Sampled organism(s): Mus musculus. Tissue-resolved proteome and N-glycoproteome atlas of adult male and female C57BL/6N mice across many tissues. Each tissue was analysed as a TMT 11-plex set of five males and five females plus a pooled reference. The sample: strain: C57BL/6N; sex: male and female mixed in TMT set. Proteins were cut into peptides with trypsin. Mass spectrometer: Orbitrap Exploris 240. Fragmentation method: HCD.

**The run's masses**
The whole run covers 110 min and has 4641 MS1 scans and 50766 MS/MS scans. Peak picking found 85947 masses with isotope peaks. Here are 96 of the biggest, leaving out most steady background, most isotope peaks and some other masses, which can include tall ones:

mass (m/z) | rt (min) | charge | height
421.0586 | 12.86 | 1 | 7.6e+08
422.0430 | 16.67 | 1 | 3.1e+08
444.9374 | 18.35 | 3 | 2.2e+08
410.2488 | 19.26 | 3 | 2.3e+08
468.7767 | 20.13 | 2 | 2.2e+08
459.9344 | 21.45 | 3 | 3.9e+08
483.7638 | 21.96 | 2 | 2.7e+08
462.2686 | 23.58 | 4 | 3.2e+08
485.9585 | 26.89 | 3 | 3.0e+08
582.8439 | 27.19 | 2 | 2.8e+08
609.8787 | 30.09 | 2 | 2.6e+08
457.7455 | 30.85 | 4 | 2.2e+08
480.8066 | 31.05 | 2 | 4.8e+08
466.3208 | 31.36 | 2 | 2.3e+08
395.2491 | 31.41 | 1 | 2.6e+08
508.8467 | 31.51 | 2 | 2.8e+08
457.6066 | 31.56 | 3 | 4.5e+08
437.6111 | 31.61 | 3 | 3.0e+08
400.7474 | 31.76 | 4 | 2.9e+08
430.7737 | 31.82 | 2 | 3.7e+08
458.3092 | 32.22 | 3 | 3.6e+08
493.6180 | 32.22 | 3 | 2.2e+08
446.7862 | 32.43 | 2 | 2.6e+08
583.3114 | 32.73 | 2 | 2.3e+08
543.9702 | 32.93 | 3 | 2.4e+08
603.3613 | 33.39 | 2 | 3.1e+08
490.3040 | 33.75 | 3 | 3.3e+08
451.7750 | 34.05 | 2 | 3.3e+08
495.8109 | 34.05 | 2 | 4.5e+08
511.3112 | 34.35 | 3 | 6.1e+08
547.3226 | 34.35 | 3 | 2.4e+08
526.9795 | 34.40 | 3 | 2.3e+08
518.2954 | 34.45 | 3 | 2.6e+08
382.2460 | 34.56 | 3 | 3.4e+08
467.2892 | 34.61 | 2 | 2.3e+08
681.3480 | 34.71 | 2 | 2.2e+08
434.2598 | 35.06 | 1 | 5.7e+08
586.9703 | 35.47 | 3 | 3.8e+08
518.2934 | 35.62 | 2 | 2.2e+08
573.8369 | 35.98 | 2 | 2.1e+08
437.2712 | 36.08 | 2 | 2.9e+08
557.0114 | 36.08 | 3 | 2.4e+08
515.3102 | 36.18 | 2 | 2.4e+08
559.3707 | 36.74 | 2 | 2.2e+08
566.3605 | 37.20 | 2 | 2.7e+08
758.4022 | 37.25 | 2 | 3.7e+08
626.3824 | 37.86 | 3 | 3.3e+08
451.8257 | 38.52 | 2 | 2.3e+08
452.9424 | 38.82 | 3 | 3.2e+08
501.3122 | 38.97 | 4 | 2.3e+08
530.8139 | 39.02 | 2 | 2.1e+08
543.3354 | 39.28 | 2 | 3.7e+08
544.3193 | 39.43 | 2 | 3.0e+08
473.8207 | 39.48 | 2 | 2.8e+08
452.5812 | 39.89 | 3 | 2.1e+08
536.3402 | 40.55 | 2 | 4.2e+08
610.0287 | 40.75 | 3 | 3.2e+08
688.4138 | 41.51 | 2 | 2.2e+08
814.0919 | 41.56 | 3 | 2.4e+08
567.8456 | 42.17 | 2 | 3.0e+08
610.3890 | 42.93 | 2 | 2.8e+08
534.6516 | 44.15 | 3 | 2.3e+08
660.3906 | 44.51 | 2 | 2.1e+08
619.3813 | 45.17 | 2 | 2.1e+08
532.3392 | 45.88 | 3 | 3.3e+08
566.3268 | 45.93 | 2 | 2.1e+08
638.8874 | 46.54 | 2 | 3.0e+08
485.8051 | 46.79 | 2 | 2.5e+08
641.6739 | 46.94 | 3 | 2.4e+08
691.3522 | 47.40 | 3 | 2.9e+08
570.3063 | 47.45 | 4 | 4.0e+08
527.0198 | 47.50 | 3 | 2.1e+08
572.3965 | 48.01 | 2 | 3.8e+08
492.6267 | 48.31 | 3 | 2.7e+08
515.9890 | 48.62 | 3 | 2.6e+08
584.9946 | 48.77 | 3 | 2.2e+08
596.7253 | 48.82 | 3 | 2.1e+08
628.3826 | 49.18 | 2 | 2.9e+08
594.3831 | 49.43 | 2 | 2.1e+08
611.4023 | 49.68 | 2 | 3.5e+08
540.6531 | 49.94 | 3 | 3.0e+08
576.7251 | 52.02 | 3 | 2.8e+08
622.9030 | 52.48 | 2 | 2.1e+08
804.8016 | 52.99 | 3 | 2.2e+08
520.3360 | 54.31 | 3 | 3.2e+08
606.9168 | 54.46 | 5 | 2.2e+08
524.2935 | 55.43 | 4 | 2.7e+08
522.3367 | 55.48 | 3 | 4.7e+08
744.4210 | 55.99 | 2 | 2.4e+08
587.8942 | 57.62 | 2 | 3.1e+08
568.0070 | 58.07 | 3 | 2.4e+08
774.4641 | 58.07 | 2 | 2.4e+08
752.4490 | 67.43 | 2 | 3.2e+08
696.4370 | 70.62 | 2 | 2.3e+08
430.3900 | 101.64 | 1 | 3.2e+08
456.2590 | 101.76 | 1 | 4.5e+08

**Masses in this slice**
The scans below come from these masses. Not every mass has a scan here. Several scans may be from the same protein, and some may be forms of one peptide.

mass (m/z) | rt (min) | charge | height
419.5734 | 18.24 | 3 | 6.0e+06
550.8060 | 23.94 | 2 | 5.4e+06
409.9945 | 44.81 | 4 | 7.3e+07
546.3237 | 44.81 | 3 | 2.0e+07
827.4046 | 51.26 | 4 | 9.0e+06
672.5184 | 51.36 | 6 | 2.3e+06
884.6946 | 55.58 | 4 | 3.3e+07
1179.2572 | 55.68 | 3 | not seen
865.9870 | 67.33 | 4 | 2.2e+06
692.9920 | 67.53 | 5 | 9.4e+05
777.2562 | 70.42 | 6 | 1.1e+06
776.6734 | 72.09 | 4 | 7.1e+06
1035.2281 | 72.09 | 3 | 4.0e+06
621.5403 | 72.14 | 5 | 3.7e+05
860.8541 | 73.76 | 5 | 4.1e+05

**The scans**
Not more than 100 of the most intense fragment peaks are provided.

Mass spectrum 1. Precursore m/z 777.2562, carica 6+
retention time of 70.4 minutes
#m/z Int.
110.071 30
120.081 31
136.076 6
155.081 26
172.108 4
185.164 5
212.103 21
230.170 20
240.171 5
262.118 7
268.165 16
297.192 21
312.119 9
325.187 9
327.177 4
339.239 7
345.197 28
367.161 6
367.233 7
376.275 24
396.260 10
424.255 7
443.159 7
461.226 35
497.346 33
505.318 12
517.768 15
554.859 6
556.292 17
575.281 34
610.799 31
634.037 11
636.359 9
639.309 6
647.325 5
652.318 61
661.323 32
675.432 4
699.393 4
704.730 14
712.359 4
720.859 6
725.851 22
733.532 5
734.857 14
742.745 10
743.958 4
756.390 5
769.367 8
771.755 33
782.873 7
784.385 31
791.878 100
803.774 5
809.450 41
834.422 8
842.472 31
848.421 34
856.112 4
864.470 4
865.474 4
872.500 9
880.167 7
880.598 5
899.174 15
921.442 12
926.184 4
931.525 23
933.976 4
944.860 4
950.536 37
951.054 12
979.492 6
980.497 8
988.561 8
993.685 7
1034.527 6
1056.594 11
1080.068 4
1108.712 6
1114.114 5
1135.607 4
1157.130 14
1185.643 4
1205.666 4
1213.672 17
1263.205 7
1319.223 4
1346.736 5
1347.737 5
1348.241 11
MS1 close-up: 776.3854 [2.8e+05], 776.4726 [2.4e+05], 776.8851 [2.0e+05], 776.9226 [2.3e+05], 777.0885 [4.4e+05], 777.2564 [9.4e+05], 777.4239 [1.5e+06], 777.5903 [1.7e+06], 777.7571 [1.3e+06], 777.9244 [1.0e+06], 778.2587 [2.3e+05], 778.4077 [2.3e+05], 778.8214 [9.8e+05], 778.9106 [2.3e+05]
Peptide call: [TMT6plex]-DPNPMHIDATFNIIGPGLVLSNPDRPC[Carbamidomethyl]HQIDLFK[TMT6plex]K[TMT6plex] with an M+1 precursor
Match probability: 0.99
Not ruled out: none
Source protein: Glycine amidinotransferase, mitochondrial (Gatm, Q9D964)
Fragment matches:
110.071: immonium H
120.081: immonium F
155.081: int(GP)
212.103: int(PN)
230.170: cleaved tag
262.118: int(FN)
268.165: int(IGP)
325.187: int(IGPG)
345.197: b_1
367.233: int(PGLV)
376.275: y_1
461.226: b_6^2
497.346: y_4^2
517.768: b_7^2
554.859: y_5^2
556.292: b_3
575.281: b_8^2
610.799: b_9^2
634.037: y_11^3
652.318: b_10-H2O^2
661.323: b_10^2
675.432: y_7^2
704.730: y_13^3
725.851: b_11-H2O^2
733.532: y_2
734.857: b_11^2
742.745: y_14^3
743.958: y_8^2
756.390: a_5
771.755: y_15^3
782.873: b_12-H2O^2
784.385: b_5
791.878: b_12^2
809.450: y_16^3
842.472: y_17^3
848.421: b_13^2
872.500: y_10^2
880.167: y_18^3
880.598: y_3
899.174: y_19^3
921.442: b_6
931.525: y_20^3
993.685: y_4
1034.527: b_7
1056.594: y_13^2
1108.712: y_5
1157.130: y_15^2
1213.672: y_16^2
1263.205: y_17^2

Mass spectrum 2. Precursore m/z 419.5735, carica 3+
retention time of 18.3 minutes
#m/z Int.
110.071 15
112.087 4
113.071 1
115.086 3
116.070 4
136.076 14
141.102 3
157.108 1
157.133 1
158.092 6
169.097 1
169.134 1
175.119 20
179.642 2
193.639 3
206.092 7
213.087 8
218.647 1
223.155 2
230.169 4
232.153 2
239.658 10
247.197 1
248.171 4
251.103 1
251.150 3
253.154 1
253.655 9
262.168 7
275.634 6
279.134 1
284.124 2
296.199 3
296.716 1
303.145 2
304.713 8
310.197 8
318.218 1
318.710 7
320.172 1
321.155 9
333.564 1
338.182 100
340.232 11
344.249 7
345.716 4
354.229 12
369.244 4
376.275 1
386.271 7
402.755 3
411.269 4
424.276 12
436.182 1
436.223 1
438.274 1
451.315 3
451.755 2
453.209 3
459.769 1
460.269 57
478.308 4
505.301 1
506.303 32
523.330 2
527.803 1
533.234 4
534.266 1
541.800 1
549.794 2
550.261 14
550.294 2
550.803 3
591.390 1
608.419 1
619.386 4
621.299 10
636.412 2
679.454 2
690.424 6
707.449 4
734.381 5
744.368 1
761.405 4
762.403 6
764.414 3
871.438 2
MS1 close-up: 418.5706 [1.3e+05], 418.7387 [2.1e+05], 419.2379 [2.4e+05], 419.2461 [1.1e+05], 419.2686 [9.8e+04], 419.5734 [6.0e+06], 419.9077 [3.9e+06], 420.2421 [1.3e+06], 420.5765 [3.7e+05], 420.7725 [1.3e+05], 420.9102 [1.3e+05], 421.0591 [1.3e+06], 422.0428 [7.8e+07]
Peptide call: [TMT6plex]-RHLAPDYR
Match probability: 0.99
Not ruled out: none
Source protein: Glycine amidinotransferase, mitochondrial (Gatm, Q9D964)
Fragment matches:
110.071: immonium H
112.087: immonium R-NH3
136.076: immonium Y
141.102: int(AP-CO)
157.108: y_1-H2O
158.092: y_1-NH3
169.097: int(AP)
175.119: y_1
193.639: b_1^2
213.087: int(PD)
223.155: int(HL-CO)
230.169: cleaved tag
251.150: int(HL)
253.655: b_2-NH3^2
262.168: b_2^2
275.634: y_4^2
284.124: int(APD)
310.197: b_3-NH3^2
318.710: b_3^2
320.172: y_2-H2O
321.155: y_2-NH3
338.182: y_2
345.716: b_4-NH3^2
354.229: b_4^2
386.271: b_1
402.755: b_5^2
436.182: y_3-NH3
436.223: y_7^2
451.755: b_6-NH3^2
453.209: y_3
460.269: b_6^2
506.303: b_2-NH3
523.330: b_2
533.234: y_4-NH3
541.800: b_7^2
550.261: y_4
608.419: a_3
619.386: b_3-NH3
621.299: y_5
636.412: b_3
679.454: a_4
690.424: b_4-NH3
707.449: b_4
734.381: y_6
871.438: y_7

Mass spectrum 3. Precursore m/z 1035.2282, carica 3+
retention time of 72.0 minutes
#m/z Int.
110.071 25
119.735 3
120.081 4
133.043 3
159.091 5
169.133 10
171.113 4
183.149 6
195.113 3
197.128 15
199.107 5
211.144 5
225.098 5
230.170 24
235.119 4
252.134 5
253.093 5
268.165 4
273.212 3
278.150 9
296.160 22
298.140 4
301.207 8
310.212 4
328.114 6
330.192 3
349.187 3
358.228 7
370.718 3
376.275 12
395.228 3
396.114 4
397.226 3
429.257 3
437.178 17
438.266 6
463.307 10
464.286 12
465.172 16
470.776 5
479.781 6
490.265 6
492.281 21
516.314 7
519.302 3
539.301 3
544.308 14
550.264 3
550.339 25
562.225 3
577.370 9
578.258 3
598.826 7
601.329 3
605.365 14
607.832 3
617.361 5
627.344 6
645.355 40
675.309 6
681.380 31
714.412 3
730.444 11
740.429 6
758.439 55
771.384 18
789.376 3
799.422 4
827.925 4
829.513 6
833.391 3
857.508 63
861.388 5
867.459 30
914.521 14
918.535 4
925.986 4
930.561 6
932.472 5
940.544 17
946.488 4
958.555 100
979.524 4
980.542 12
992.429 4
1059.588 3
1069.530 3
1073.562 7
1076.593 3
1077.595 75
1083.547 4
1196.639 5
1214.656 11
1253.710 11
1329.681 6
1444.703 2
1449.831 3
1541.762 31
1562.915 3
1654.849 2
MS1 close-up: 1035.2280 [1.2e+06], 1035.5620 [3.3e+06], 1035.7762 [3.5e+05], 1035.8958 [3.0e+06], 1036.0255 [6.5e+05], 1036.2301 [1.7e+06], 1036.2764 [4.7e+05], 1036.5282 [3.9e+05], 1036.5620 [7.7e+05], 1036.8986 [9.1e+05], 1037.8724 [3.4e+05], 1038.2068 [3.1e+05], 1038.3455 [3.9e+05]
Peptide call: [TMT6plex]-AGWTIVTPPTPVIPDDHPLWMSSK[TMT6plex]
Match probability: 0.99
Not ruled out: none
Source protein: Glycine amidinotransferase, mitochondrial (Gatm, Q9D964)
Fragment matches:
110.071: immonium H
159.091: immonium W
169.133: int(PV-CO)
171.113: int(TP-CO)
183.149: int(IP-CO)
195.113: int(PP)
197.128: int(PV)
199.107: int(TP)
211.144: int(IP)
225.098: int(DH-CO)
230.170: cleaved tag
235.119: int(HP)
253.093: int(DH)
273.212: a_1
278.150: int(TPP-H2O)
296.160: int(TPP)
301.207: b_1
310.212: int(PVI)
328.114: int(PDD)
358.228: b_2
376.275: y_1
395.228: int(VTPP)
397.226: int(PLW)
463.307: y_2
465.172: int(PDDH)
492.281: int(PPTPV)
516.314: a_3
539.301: y_7^2
544.308: b_3
550.339: y_3
562.225: int(PDDHP)
598.826: y_8-H2O^2
605.365: int(PPTPVI)
607.832: y_8^2
617.361: a_4
627.344: b_4-H2O
645.355: b_4
675.309: int(PDDHPL)
681.380: y_4
730.444: a_5
740.429: b_5-H2O
758.439: b_5
771.384: y_11^2
827.925: y_12^2
829.513: a_6
857.508: b_6
867.459: y_5
925.986: y_14^2
930.561: a_7
940.544: b_7-H2O
958.555: b_7
980.542: y_6
1059.588: y_7-H2O
1073.562: y_17^2
1077.595: y_7
1196.639: y_8-H2O
1214.656: y_8
1253.710: b_10
1329.681: y_9
1444.703: y_10
1449.831: b_12
1541.762: y_11
1562.915: b_13
1654.849: y_12

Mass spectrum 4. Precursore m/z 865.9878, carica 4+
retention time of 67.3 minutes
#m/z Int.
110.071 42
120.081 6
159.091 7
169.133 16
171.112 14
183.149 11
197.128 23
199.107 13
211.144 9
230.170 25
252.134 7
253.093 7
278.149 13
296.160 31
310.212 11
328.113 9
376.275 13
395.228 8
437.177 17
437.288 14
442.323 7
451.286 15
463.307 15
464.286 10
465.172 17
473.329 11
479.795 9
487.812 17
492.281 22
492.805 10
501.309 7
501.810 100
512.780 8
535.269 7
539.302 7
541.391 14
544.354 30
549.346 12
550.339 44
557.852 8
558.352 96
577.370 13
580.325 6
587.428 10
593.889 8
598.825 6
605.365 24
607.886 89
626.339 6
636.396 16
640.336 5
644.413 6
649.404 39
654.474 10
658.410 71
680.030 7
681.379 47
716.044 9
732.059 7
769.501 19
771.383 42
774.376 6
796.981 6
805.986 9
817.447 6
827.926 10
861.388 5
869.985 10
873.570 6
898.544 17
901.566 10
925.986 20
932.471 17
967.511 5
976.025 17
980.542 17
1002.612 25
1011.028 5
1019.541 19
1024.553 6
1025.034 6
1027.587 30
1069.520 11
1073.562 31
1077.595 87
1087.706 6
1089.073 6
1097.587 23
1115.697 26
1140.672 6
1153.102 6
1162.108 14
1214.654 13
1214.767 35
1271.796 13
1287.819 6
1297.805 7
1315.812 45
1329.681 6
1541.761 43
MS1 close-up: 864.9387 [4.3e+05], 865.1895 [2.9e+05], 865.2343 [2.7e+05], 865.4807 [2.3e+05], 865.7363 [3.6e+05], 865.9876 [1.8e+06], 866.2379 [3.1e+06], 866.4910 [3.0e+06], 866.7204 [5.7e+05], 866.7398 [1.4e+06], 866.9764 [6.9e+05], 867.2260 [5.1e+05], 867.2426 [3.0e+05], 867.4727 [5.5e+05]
Compared with scan 3, this peptide measures about 357.26 Da heavier. Recurring here: that scan's y_7^2, y_8, y_9, y_11, y_11^2, y_12^2, y_14^2 and y_17^2. Shifted by that mass: that scan's b_3 to 901.566 (b_4 here), b_4 to 1002.612 (b_5 here), b_5 to 1115.697 (b_6 here), b_6 to 1214.767 (b_7 here), b_7 to 1315.812 (b_8 here).
Peptide call: [TMT6plex]-K[TMT6plex]AGWTIVTPPTPVIPDDHPLWMSSK[TMT6plex]
Match probability: 0.99
Not ruled out: none
Source protein: Glycine amidinotransferase, mitochondrial (Gatm, Q9D964)
Fragment matches:
110.071: immonium H
159.091: immonium W
169.133: int(PV-CO)
171.112: int(TP-CO)
183.149: int(IP-CO)
197.128: int(PV)
199.107: int(TP)
211.144: int(IP)
230.170: cleaved tag
253.093: int(DH)
278.149: int(TPP-H2O)
296.160: int(TPP)
310.212: int(PVI)
328.113: int(PDD)
376.275: y_1
395.228: int(VTPP)
451.286: b_4^2
463.307: y_2
465.172: int(PDDH)
492.281: int(PPTPV)
492.805: b_5-H2O^2
501.810: b_5^2
539.302: y_7^2
549.346: b_6-H2O^2
550.339: y_3
558.352: b_6^2
587.428: b_1
598.825: y_8-H2O^2
605.365: int(PPTPVI)
607.886: b_7^2
649.404: b_8-H2O^2
658.410: b_8^2
681.379: y_4
716.044: y_17^3
771.383: y_11^2
796.981: b_11-H2O^2
805.986: b_11^2
827.926: y_12^2
873.570: a_4
901.566: b_4
925.986: y_14^2
967.511: y_15-H2O^2
980.542: y_6
1002.612: b_5
1025.034: y_16^2
1073.562: y_17^2
1077.595: y_7
1087.706: a_6
1115.697: b_6
1214.654: y_8
1214.767: b_7
1287.819: a_8
1297.805: b_8-H2O
1315.812: b_8
1329.681: y_9
1541.761: y_11

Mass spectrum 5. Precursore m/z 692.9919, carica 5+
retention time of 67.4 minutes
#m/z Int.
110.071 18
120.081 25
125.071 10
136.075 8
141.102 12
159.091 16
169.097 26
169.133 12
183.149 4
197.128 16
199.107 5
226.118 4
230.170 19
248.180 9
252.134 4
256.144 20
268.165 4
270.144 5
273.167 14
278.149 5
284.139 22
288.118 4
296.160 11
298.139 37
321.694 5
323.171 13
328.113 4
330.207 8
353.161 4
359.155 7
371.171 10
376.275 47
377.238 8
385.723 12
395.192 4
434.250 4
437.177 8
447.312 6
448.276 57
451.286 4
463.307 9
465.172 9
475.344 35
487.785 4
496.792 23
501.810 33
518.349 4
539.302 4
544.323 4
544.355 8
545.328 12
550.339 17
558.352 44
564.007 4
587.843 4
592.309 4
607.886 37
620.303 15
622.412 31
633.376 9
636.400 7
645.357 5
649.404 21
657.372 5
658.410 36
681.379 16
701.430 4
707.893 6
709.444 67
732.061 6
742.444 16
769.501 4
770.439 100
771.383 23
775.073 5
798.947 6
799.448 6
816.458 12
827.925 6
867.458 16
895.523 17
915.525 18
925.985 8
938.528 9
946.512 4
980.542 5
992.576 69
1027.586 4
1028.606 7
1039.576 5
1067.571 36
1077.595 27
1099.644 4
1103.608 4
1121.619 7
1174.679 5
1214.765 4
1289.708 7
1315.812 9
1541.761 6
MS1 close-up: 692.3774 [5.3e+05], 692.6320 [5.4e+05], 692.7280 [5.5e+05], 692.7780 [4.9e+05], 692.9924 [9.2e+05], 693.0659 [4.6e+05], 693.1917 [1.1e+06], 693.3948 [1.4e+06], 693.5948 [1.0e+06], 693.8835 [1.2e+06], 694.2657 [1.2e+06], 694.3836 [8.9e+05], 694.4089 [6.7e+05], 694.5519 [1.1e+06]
Same neutral mass as scan 4, at another charge and at about the same time. Shared peaks include that scan's y_4, y_6, y_7, y_7^2, y_11, y_11^2, y_12^2 and y_14^2.
Peptide call: [TMT6plex]-K[TMT6plex]AGWTIVTPPTPVIPDDHPLWMSSK[TMT6plex]
Match probability: 0.99
Not ruled out: none
Source protein: Glycine amidinotransferase, mitochondrial (Gatm, Q9D964)
Fragment matches:
110.071: immonium H
159.091: immonium W
230.170: cleaved tag
278.149: int(TPP-H2O)
296.160: int(TPP)
328.113: int(PDD)
376.275: y_1
451.286: b_4^2
463.307: y_2
465.172: int(PDDH)
501.810: b_5^2
539.302: y_7^2
550.339: y_3
558.352: b_6^2
607.886: b_7^2
649.404: b_8-H2O^2
658.410: b_8^2
681.379: y_4
771.383: y_11^2
827.925: y_12^2
867.458: y_5
925.985: y_14^2
980.542: y_6
1077.595: y_7
1214.765: b_7
1315.812: b_8
1541.761: y_11

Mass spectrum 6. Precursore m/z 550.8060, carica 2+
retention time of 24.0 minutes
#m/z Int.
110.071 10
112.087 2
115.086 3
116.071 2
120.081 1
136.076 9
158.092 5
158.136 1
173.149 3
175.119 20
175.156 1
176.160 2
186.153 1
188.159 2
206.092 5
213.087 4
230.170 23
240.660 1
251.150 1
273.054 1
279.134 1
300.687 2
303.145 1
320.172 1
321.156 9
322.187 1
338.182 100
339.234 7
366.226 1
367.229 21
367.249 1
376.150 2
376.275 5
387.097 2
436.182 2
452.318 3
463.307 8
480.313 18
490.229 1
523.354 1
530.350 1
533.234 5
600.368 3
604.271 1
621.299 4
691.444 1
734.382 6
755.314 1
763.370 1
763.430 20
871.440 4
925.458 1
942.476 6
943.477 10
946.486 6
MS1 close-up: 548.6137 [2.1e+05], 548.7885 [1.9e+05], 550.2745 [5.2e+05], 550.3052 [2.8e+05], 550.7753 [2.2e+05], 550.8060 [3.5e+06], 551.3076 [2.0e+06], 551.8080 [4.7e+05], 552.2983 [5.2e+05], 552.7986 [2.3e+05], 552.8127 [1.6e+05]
Relative to scan 2, this peptide measures about 156.10 Da lighter. Shared peaks include scan 2's y_1, y_2, y_5 and y_6. Shifted by that mass: scan 2's b_2 to 367.229 (b_1 here), b_3 to 480.313 (b_2 here).
Peptide call: [TMT6plex]-HLAPDYR
Match probability: 0.80
Not ruled out: none
Source protein: Glycine amidinotransferase, mitochondrial (Gatm, Q9D964), if the peptide is right
Fragment matches:
110.071: immonium H
112.087: immonium R-NH3
136.076: immonium Y
158.092: y_1-NH3
175.119: y_1
213.087: int(PD)
230.170: cleaved tag
320.172: y_2-H2O
321.156: y_2-NH3
338.182: y_2
339.234: a_1
367.229: b_1
376.150: int(PDY)
436.182: y_3-NH3
452.318: a_2
480.313: b_2
523.354: a_3
533.234: y_4-NH3
604.271: y_5-NH3
621.299: y_5
734.382: y_6
763.430: b_5

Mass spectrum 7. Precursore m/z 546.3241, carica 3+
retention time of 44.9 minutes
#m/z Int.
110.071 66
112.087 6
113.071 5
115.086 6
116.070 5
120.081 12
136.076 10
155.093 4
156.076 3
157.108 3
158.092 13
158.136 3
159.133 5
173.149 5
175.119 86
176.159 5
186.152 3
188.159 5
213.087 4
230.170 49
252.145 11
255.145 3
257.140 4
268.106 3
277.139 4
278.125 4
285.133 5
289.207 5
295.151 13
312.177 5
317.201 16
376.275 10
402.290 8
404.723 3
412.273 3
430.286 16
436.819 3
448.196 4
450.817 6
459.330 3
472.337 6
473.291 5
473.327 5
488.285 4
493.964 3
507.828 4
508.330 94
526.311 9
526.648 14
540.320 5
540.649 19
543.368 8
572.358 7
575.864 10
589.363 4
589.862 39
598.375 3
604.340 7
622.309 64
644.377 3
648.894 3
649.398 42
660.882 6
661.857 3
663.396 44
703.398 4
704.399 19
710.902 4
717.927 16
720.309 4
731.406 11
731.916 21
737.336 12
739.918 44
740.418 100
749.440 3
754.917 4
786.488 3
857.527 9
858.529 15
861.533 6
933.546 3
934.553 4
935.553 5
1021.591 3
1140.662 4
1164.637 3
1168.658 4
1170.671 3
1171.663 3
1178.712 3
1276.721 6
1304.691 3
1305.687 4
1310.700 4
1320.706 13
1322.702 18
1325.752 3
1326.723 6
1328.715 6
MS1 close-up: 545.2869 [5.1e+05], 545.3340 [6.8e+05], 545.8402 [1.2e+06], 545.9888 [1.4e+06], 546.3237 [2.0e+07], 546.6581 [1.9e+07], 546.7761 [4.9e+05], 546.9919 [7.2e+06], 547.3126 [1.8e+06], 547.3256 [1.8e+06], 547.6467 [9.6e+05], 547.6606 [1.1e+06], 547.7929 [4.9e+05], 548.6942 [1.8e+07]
Peptide call: [TMT6plex]-SIIK[TMT6plex]DYFHR
Match probability: 0.99
Not ruled out: none
Source protein: Glycine amidinotransferase, mitochondrial (Gatm, Q9D964)
Fragment matches:
110.071: immonium H
112.087: immonium R-NH3
120.081: immonium F
136.076: immonium Y
157.108: y_1-H2O
158.092: y_1-NH3
175.119: y_1
230.170: cleaved tag
257.140: int(FH-CO)
285.133: int(FH)
289.207: a_1
295.151: y_2-NH3
312.177: y_2
317.201: b_1
402.290: a_2
412.273: b_2-H2O
430.286: b_2
448.196: int(YFH)
450.817: b_4^2
473.291: int(K[TMT6plex]D)
508.330: b_5^2
540.320: p-H2O^3
540.649: p-NH3^3
543.368: b_3
589.862: b_6^2
604.340: y_7^2
622.309: y_4
660.882: y_8^2
663.396: b_7^2
720.309: y_5-NH3
737.336: y_5
749.440: int(IK[TMT6plex]DY)
1178.712: b_6

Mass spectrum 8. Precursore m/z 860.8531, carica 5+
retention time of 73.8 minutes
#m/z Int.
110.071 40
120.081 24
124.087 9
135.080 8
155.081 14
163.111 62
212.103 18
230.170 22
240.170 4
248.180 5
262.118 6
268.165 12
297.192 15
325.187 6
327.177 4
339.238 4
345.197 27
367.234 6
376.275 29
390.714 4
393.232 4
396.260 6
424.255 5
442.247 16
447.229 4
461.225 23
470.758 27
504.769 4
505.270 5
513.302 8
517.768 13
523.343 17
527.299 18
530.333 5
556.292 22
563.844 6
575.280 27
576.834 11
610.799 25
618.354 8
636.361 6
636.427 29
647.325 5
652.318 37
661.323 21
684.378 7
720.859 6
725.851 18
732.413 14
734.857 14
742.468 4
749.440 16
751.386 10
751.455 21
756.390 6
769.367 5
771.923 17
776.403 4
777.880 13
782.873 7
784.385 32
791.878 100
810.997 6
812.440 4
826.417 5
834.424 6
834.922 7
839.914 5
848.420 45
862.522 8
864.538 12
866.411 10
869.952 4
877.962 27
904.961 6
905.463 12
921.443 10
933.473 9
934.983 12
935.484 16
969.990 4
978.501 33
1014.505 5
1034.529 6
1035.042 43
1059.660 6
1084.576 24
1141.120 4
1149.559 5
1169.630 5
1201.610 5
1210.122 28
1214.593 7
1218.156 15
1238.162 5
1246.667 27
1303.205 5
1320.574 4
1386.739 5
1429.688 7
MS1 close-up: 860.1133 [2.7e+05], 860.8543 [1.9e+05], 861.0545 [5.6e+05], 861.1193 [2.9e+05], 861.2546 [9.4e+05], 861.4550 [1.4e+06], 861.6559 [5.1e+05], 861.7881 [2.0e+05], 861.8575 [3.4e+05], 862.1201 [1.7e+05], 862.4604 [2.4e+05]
Peptide call: [TMT6plex]-DPNPMHIDATFNIIGPGLVLSNPDRPC[Carbamidomethyl]HQIDLFK[TMT6plex]
Match probability: 0.99
Not ruled out: none
Source protein: Glycine amidinotransferase, mitochondrial (Gatm, Q9D964)
Fragment matches:
110.071: immonium H
120.081: immonium F
155.081: int(GP)
212.103: int(PN)
230.170: cleaved tag
262.118: int(FN)
268.165: int(IGP)
325.187: int(IGPG)
345.197: b_1
367.234: int(PGLV)
376.275: y_1
424.255: y_5-NH3^2
442.247: b_2
461.225: b_6^2
517.768: b_7^2
523.343: y_2
556.292: b_3
575.280: b_8^2
610.799: b_9^2
636.427: y_3
652.318: b_10-H2O^2
661.323: b_10^2
725.851: b_11-H2O^2
734.857: b_11^2
751.455: y_4
756.390: a_5
771.923: y_10^2
782.873: b_12-H2O^2
784.385: b_5
791.878: b_12^2
812.440: y_19^3
839.914: b_13-NH3^2
848.420: b_13^2
864.538: y_5
877.962: y_12^2
904.961: b_14^2
905.463: b_14^2+i
921.443: b_6
933.473: b_15^2
934.983: y_13^2
935.484: y_13^2+i
969.990: y_14-NH3^2
978.501: y_14^2
1034.529: b_7
1035.042: y_15^2
1084.576: y_16^2
1141.120: y_17^2
1149.559: b_8
1169.630: y_18^2
1218.156: y_19^2
1238.162: y_20-NH3^2
1246.667: y_20^2
1303.205: y_21^2
1386.739: y_9

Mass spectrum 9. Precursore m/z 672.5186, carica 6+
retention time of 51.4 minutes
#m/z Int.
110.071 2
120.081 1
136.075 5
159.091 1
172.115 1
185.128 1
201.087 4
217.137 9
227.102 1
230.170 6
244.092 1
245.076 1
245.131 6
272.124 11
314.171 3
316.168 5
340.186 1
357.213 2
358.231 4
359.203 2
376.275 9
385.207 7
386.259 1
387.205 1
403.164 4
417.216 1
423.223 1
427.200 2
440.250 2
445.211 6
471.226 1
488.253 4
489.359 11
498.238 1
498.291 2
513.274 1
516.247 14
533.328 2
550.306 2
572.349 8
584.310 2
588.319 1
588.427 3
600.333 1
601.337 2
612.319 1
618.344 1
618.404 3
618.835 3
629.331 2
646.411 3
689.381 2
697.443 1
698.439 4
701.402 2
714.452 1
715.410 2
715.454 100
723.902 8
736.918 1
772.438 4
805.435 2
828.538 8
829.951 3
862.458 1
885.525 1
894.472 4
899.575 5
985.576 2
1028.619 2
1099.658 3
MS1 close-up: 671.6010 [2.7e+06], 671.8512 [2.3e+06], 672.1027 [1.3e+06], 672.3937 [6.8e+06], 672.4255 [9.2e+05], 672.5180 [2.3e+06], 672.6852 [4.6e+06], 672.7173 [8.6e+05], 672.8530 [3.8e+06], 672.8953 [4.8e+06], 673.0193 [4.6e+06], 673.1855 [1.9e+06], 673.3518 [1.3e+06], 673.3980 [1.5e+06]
Peptide call: [TMT6plex]-WTTAPK[TMT6plex]PTMADELYDQNYPIHSVEDRHK[TMT6plex]
Match probability: 0.90
Not ruled out: none
Source protein: Glycine amidinotransferase, mitochondrial (Gatm, Q9D964)
Fragment matches:
110.071: immonium H
136.075: immonium Y
159.091: immonium W
230.170: cleaved tag
376.275: y_1
550.306: y_7^2
572.349: b_6^2
600.333: b_3-H2O
618.344: b_3
618.835: y_8^2
689.381: b_4
723.902: y_10^2
736.918: b_9^2
772.438: b_10^2
805.435: y_11^2
829.951: b_11^2
862.458: y_12^2
894.472: b_12^2
Looks chimeric with: [TMT6plex]-ASAELALGENNEVLK[TMT6plex] (3+, m/z 672.72): y_2 489.359, b_4 588.319, y_3 588.427, b_5 701.402, b_7 885.525

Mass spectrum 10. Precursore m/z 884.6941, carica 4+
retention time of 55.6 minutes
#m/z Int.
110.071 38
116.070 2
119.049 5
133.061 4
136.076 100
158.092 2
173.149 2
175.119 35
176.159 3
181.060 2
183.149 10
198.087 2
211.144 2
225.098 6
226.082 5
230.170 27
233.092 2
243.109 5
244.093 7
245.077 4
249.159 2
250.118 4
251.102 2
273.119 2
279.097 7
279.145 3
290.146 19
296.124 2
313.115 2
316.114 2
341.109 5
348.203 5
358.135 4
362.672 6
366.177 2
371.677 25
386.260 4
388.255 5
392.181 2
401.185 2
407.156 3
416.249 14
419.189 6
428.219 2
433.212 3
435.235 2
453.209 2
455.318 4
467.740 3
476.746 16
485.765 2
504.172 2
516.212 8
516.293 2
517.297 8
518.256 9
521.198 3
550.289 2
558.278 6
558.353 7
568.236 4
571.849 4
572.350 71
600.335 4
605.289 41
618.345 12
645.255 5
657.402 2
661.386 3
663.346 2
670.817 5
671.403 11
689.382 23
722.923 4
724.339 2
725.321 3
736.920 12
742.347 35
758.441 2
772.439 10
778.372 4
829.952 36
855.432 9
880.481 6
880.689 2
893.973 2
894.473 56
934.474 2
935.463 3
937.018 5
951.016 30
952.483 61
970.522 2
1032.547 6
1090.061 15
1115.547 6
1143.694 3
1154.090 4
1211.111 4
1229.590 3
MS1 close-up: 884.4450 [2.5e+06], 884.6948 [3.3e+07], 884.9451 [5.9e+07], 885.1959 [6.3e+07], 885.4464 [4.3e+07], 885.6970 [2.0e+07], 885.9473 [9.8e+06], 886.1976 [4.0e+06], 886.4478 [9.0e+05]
Compared with scan 9, the neutral mass is about 494.32 Da lighter. The peaks in common include that scan's b_3, b_4, b_6^2, b_9^2, b_10^2, b_11^2 and b_12^2. Moved by the same mass, divided by the ion's charge: that scan's y_8^2 to 371.677 (y_6^2 here), y_10^2 to 476.746 (y_8^2 here), y_11^2 to 558.278 (y_9^2 here).
Peptide call: [TMT6plex]-WTTAPK[TMT6plex]PTMADELYDQNYPIHSVEDR
Match probability: 0.99
Not ruled out: none
Source protein: Glycine amidinotransferase, mitochondrial (Gatm, Q9D964)
Fragment matches:
110.071: immonium H
136.076: immonium Y
158.092: y_1-NH3
175.119: y_1
183.149: int(PI-CO)
211.144: int(PI)
225.098: int(HS)
230.170: cleaved tag
243.109: int(QN)
244.093: int(DQ)
245.077: int(DE)
251.102: int(YD-CO)
273.119: y_2-NH3
279.097: int(YD)
290.146: y_2
316.114: int(ADE)
348.203: int(PIH)
358.135: int(DQN)
362.672: y_6-H2O^2
371.677: y_6^2
388.255: a_1
392.181: int(LYD)
401.185: int(PTMA)
407.156: int(YDQ)
416.249: b_1
419.189: y_3
428.219: y_7^2
435.235: int(PIHS)
453.209: int(HSVE)
455.318: int(PK[TMT6plex])
467.740: y_8-H2O^2
476.746: y_8^2
516.212: int(PTMAD)
517.297: b_2
518.256: y_4
521.198: int(YDQN)
558.278: y_9^2
572.350: b_6^2
600.335: b_3-H2O
605.289: y_5
618.345: b_3
645.255: int(PTMADE)
661.386: a_4
663.346: int(PIHSVE)
670.817: y_11-NH3^2
671.403: b_8^2
689.382: b_4
724.339: y_6-H2O
725.321: y_6-NH3
736.920: b_9^2
742.347: y_6
772.439: b_10^2
829.952: b_11^2
855.432: y_7
894.473: b_12^2
934.474: y_8-H2O
935.463: y_8-NH3
951.016: b_13^2
952.483: y_8
1032.547: b_14^2
1090.061: b_15^2
1115.547: y_9
1143.694: b_6
1154.090: b_16^2
1211.111: b_17^2
1229.590: y_10

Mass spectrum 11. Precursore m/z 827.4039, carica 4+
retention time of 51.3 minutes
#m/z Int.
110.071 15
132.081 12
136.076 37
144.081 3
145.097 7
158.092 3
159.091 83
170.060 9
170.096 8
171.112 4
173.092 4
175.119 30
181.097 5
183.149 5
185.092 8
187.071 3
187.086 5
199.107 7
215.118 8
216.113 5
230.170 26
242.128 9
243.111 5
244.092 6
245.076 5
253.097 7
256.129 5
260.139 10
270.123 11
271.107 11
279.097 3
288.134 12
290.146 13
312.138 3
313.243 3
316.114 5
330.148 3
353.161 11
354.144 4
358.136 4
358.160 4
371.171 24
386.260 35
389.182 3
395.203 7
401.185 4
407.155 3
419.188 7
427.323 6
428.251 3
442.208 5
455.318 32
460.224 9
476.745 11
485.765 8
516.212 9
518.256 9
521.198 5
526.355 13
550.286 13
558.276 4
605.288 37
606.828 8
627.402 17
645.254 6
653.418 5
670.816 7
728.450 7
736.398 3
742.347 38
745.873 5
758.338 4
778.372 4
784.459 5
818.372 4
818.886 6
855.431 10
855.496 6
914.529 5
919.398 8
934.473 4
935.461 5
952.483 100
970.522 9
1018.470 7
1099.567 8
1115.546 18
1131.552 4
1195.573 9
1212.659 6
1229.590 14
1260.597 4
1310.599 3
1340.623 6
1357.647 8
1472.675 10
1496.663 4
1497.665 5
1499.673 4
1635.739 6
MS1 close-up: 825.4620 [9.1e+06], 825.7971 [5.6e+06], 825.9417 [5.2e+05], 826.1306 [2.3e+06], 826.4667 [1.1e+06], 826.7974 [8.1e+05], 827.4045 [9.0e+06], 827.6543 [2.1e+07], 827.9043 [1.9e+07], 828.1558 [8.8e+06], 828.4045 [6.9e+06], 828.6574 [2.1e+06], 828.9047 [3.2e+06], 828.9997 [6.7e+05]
Against scan 10, this peptide measures about 229.16 Da lighter. Recurring here: scan 10's y_5, y_6, y_7, y_8, y_8^2, y_9, y_9^2 and y_10. Moved by the same mass: scan 10's b_2 to 288.134, b_3 to 389.182, b_6 to 914.529.
Peptide call: WTTAPK[TMT6plex]PTMADELYDQNYPIHSVEDR
Match probability: 0.99
Not ruled out: none
Source protein: Glycine amidinotransferase, mitochondrial (Gatm, Q9D964)
Fragment matches:
110.071: immonium H
136.076: immonium Y
145.097: int(TA-CO)
158.092: y_1-NH3
159.091: immonium W
171.112: int(PT-CO)
173.092: int(TA)
175.119: y_1
181.097: int(PT-H2O)
187.071: int(AD)
199.107: int(PT)
230.170: cleaved tag
244.092: int(DQ)
245.076: int(DE)
260.139: a_2
270.123: b_2-H2O
279.097: int(YD)
288.134: b_2
290.146: y_2
312.138: int(PTM-H2O)
316.114: int(ADE)
330.148: int(PTM)
358.136: int(DQN)
358.160: int(DEL)
371.171: b_3-H2O
389.182: b_3
401.185: int(PTMA)
407.155: int(YDQ)
419.188: y_3
427.323: int(PK[TMT6plex]-CO)
442.208: b_4-H2O
455.318: int(PK[TMT6plex])
476.745: y_8^2
516.212: int(PTMAD)
518.256: y_4
521.198: int(YDQN)
526.355: int(APK[TMT6plex])
558.276: y_9^2
605.288: y_5
627.402: int(TAPK[TMT6plex])
645.254: int(PTMADE)
653.418: int(PK[TMT6plex]PT)
670.816: y_11-NH3^2
742.347: y_6
784.459: int(PK[TMT6plex]PTM)
818.372: y_13^2
855.431: y_7
855.496: int(PK[TMT6plex]PTMA)
914.529: b_6
934.473: y_8-H2O
935.461: y_8-NH3
952.483: y_8
1115.546: y_9
1229.590: y_10
1340.623: y_11-NH3
1357.647: y_11
1472.675: y_12
1635.739: y_13

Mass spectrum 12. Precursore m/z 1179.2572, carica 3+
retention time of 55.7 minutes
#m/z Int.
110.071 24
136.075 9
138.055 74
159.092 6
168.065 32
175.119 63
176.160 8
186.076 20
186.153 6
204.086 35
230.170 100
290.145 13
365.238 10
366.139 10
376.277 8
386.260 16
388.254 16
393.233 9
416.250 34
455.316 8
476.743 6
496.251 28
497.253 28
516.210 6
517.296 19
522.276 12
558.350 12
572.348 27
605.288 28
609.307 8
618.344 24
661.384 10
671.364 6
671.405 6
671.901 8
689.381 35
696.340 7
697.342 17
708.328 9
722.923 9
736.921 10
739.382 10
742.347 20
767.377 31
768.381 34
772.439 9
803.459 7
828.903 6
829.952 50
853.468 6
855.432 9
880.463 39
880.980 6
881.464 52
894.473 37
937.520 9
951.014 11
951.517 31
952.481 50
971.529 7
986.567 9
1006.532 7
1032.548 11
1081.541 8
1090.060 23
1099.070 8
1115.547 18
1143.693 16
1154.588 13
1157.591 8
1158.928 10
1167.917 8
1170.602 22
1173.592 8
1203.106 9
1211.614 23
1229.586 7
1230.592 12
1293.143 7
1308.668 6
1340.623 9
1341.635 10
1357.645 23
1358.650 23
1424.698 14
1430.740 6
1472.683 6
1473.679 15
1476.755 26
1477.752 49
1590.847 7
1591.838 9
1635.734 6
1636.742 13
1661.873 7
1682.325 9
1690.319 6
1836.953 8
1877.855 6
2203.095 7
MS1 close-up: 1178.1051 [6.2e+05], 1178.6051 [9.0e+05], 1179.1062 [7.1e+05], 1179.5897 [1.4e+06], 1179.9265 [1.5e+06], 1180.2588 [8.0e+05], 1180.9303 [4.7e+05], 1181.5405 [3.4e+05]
The same neutral mass as scan 10, at another charge and at about the same time. Shared peaks include scan 10's y_2, y_5, y_6, y_7, y_8, y_8^2, y_9 and y_10.
Peptide call: [TMT6plex]-WTTAPK[TMT6plex]PTMADELYDQNYPIHSVEDR
Match probability: 0.99
Not ruled out: none
Source protein: Glycine amidinotransferase, mitochondrial (Gatm, Q9D964)
Fragment matches:
110.071: immonium H
136.075: immonium Y
159.092: immonium W
175.119: y_1
230.170: cleaved tag
290.145: y_2
388.254: a_1
416.250: b_1
476.743: y_8^2
516.210: int(PTMAD)
517.296: b_2
572.348: b_6^2
605.288: y_5
618.344: b_3
661.384: a_4
671.364: b_4-H2O
671.405: b_8^2
671.901: b_8^2+i
689.381: b_4
736.921: b_9^2
742.347: y_6
772.439: b_10^2
829.952: b_11^2
855.432: y_7
894.473: b_12^2
951.014: b_13^2
952.481: y_8
1032.548: b_14^2
1081.541: b_15-NH3^2
1090.060: b_15^2
1115.547: y_9
1143.693: b_6
1229.586: y_10
1340.623: y_11-NH3
1341.635: y_11-NH3+i
1357.645: y_11
1358.650: y_11+i
1472.683: y_12
1635.734: y_13
1877.855: y_15

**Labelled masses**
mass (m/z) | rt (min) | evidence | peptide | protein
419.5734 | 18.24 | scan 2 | [TMT6plex]-RHLAPDYR | Gatm
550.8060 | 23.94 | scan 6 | [TMT6plex]-HLAPDYR (uncertain) | Gatm, if the peptide is right
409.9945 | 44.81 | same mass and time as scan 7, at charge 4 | [TMT6plex]-SIIK[TMT6plex]DYFHR | Gatm
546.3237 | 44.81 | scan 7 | [TMT6plex]-SIIK[TMT6plex]DYFHR | Gatm
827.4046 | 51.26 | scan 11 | WTTAPK[TMT6plex]PTMADELYDQNYPIHSVEDR | Gatm
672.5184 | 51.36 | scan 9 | [TMT6plex]-WTTAPK[TMT6plex]PTMADELYDQNYPIHSVEDRHK[TMT6plex] | Gatm
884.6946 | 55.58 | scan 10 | [TMT6plex]-WTTAPK[TMT6plex]PTMADELYDQNYPIHSVEDR | Gatm
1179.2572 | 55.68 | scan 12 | [TMT6plex]-WTTAPK[TMT6plex]PTMADELYDQNYPIHSVEDR | Gatm
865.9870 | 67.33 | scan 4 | [TMT6plex]-K[TMT6plex]AGWTIVTPPTPVIPDDHPLWMSSK[TMT6plex] | Gatm
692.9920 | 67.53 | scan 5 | [TMT6plex]-K[TMT6plex]AGWTIVTPPTPVIPDDHPLWMSSK[TMT6plex] | Gatm
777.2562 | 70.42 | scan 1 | [TMT6plex]-DPNPMHIDATFNIIGPGLVLSNPDRPC[Carbamidomethyl]HQIDLFK[TMT6plex]K[TMT6plex] with an M+1 precursor | Gatm
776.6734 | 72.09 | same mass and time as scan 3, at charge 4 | [TMT6plex]-AGWTIVTPPTPVIPDDHPLWMSSK[TMT6plex] | Gatm
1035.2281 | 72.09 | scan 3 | [TMT6plex]-AGWTIVTPPTPVIPDDHPLWMSSK[TMT6plex] | Gatm
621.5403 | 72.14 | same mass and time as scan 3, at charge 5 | [TMT6plex]-AGWTIVTPPTPVIPDDHPLWMSSK[TMT6plex] | Gatm
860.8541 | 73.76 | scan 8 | [TMT6plex]-DPNPMHIDATFNIIGPGLVLSNPDRPC[Carbamidomethyl]HQIDLFK[TMT6plex] | Gatm

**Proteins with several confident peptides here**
- Scans 1, 2, 3, 4, 5, 7, 8, 9, 10, 11 and 12: 8 peptides of Glycine amidinotransferase, mitochondrial (Gatm, Q9D964). These scans cover residues 198-206, 210-237, 283-290 and 298-356 of its 423 residues. Scan 6 may belong here too.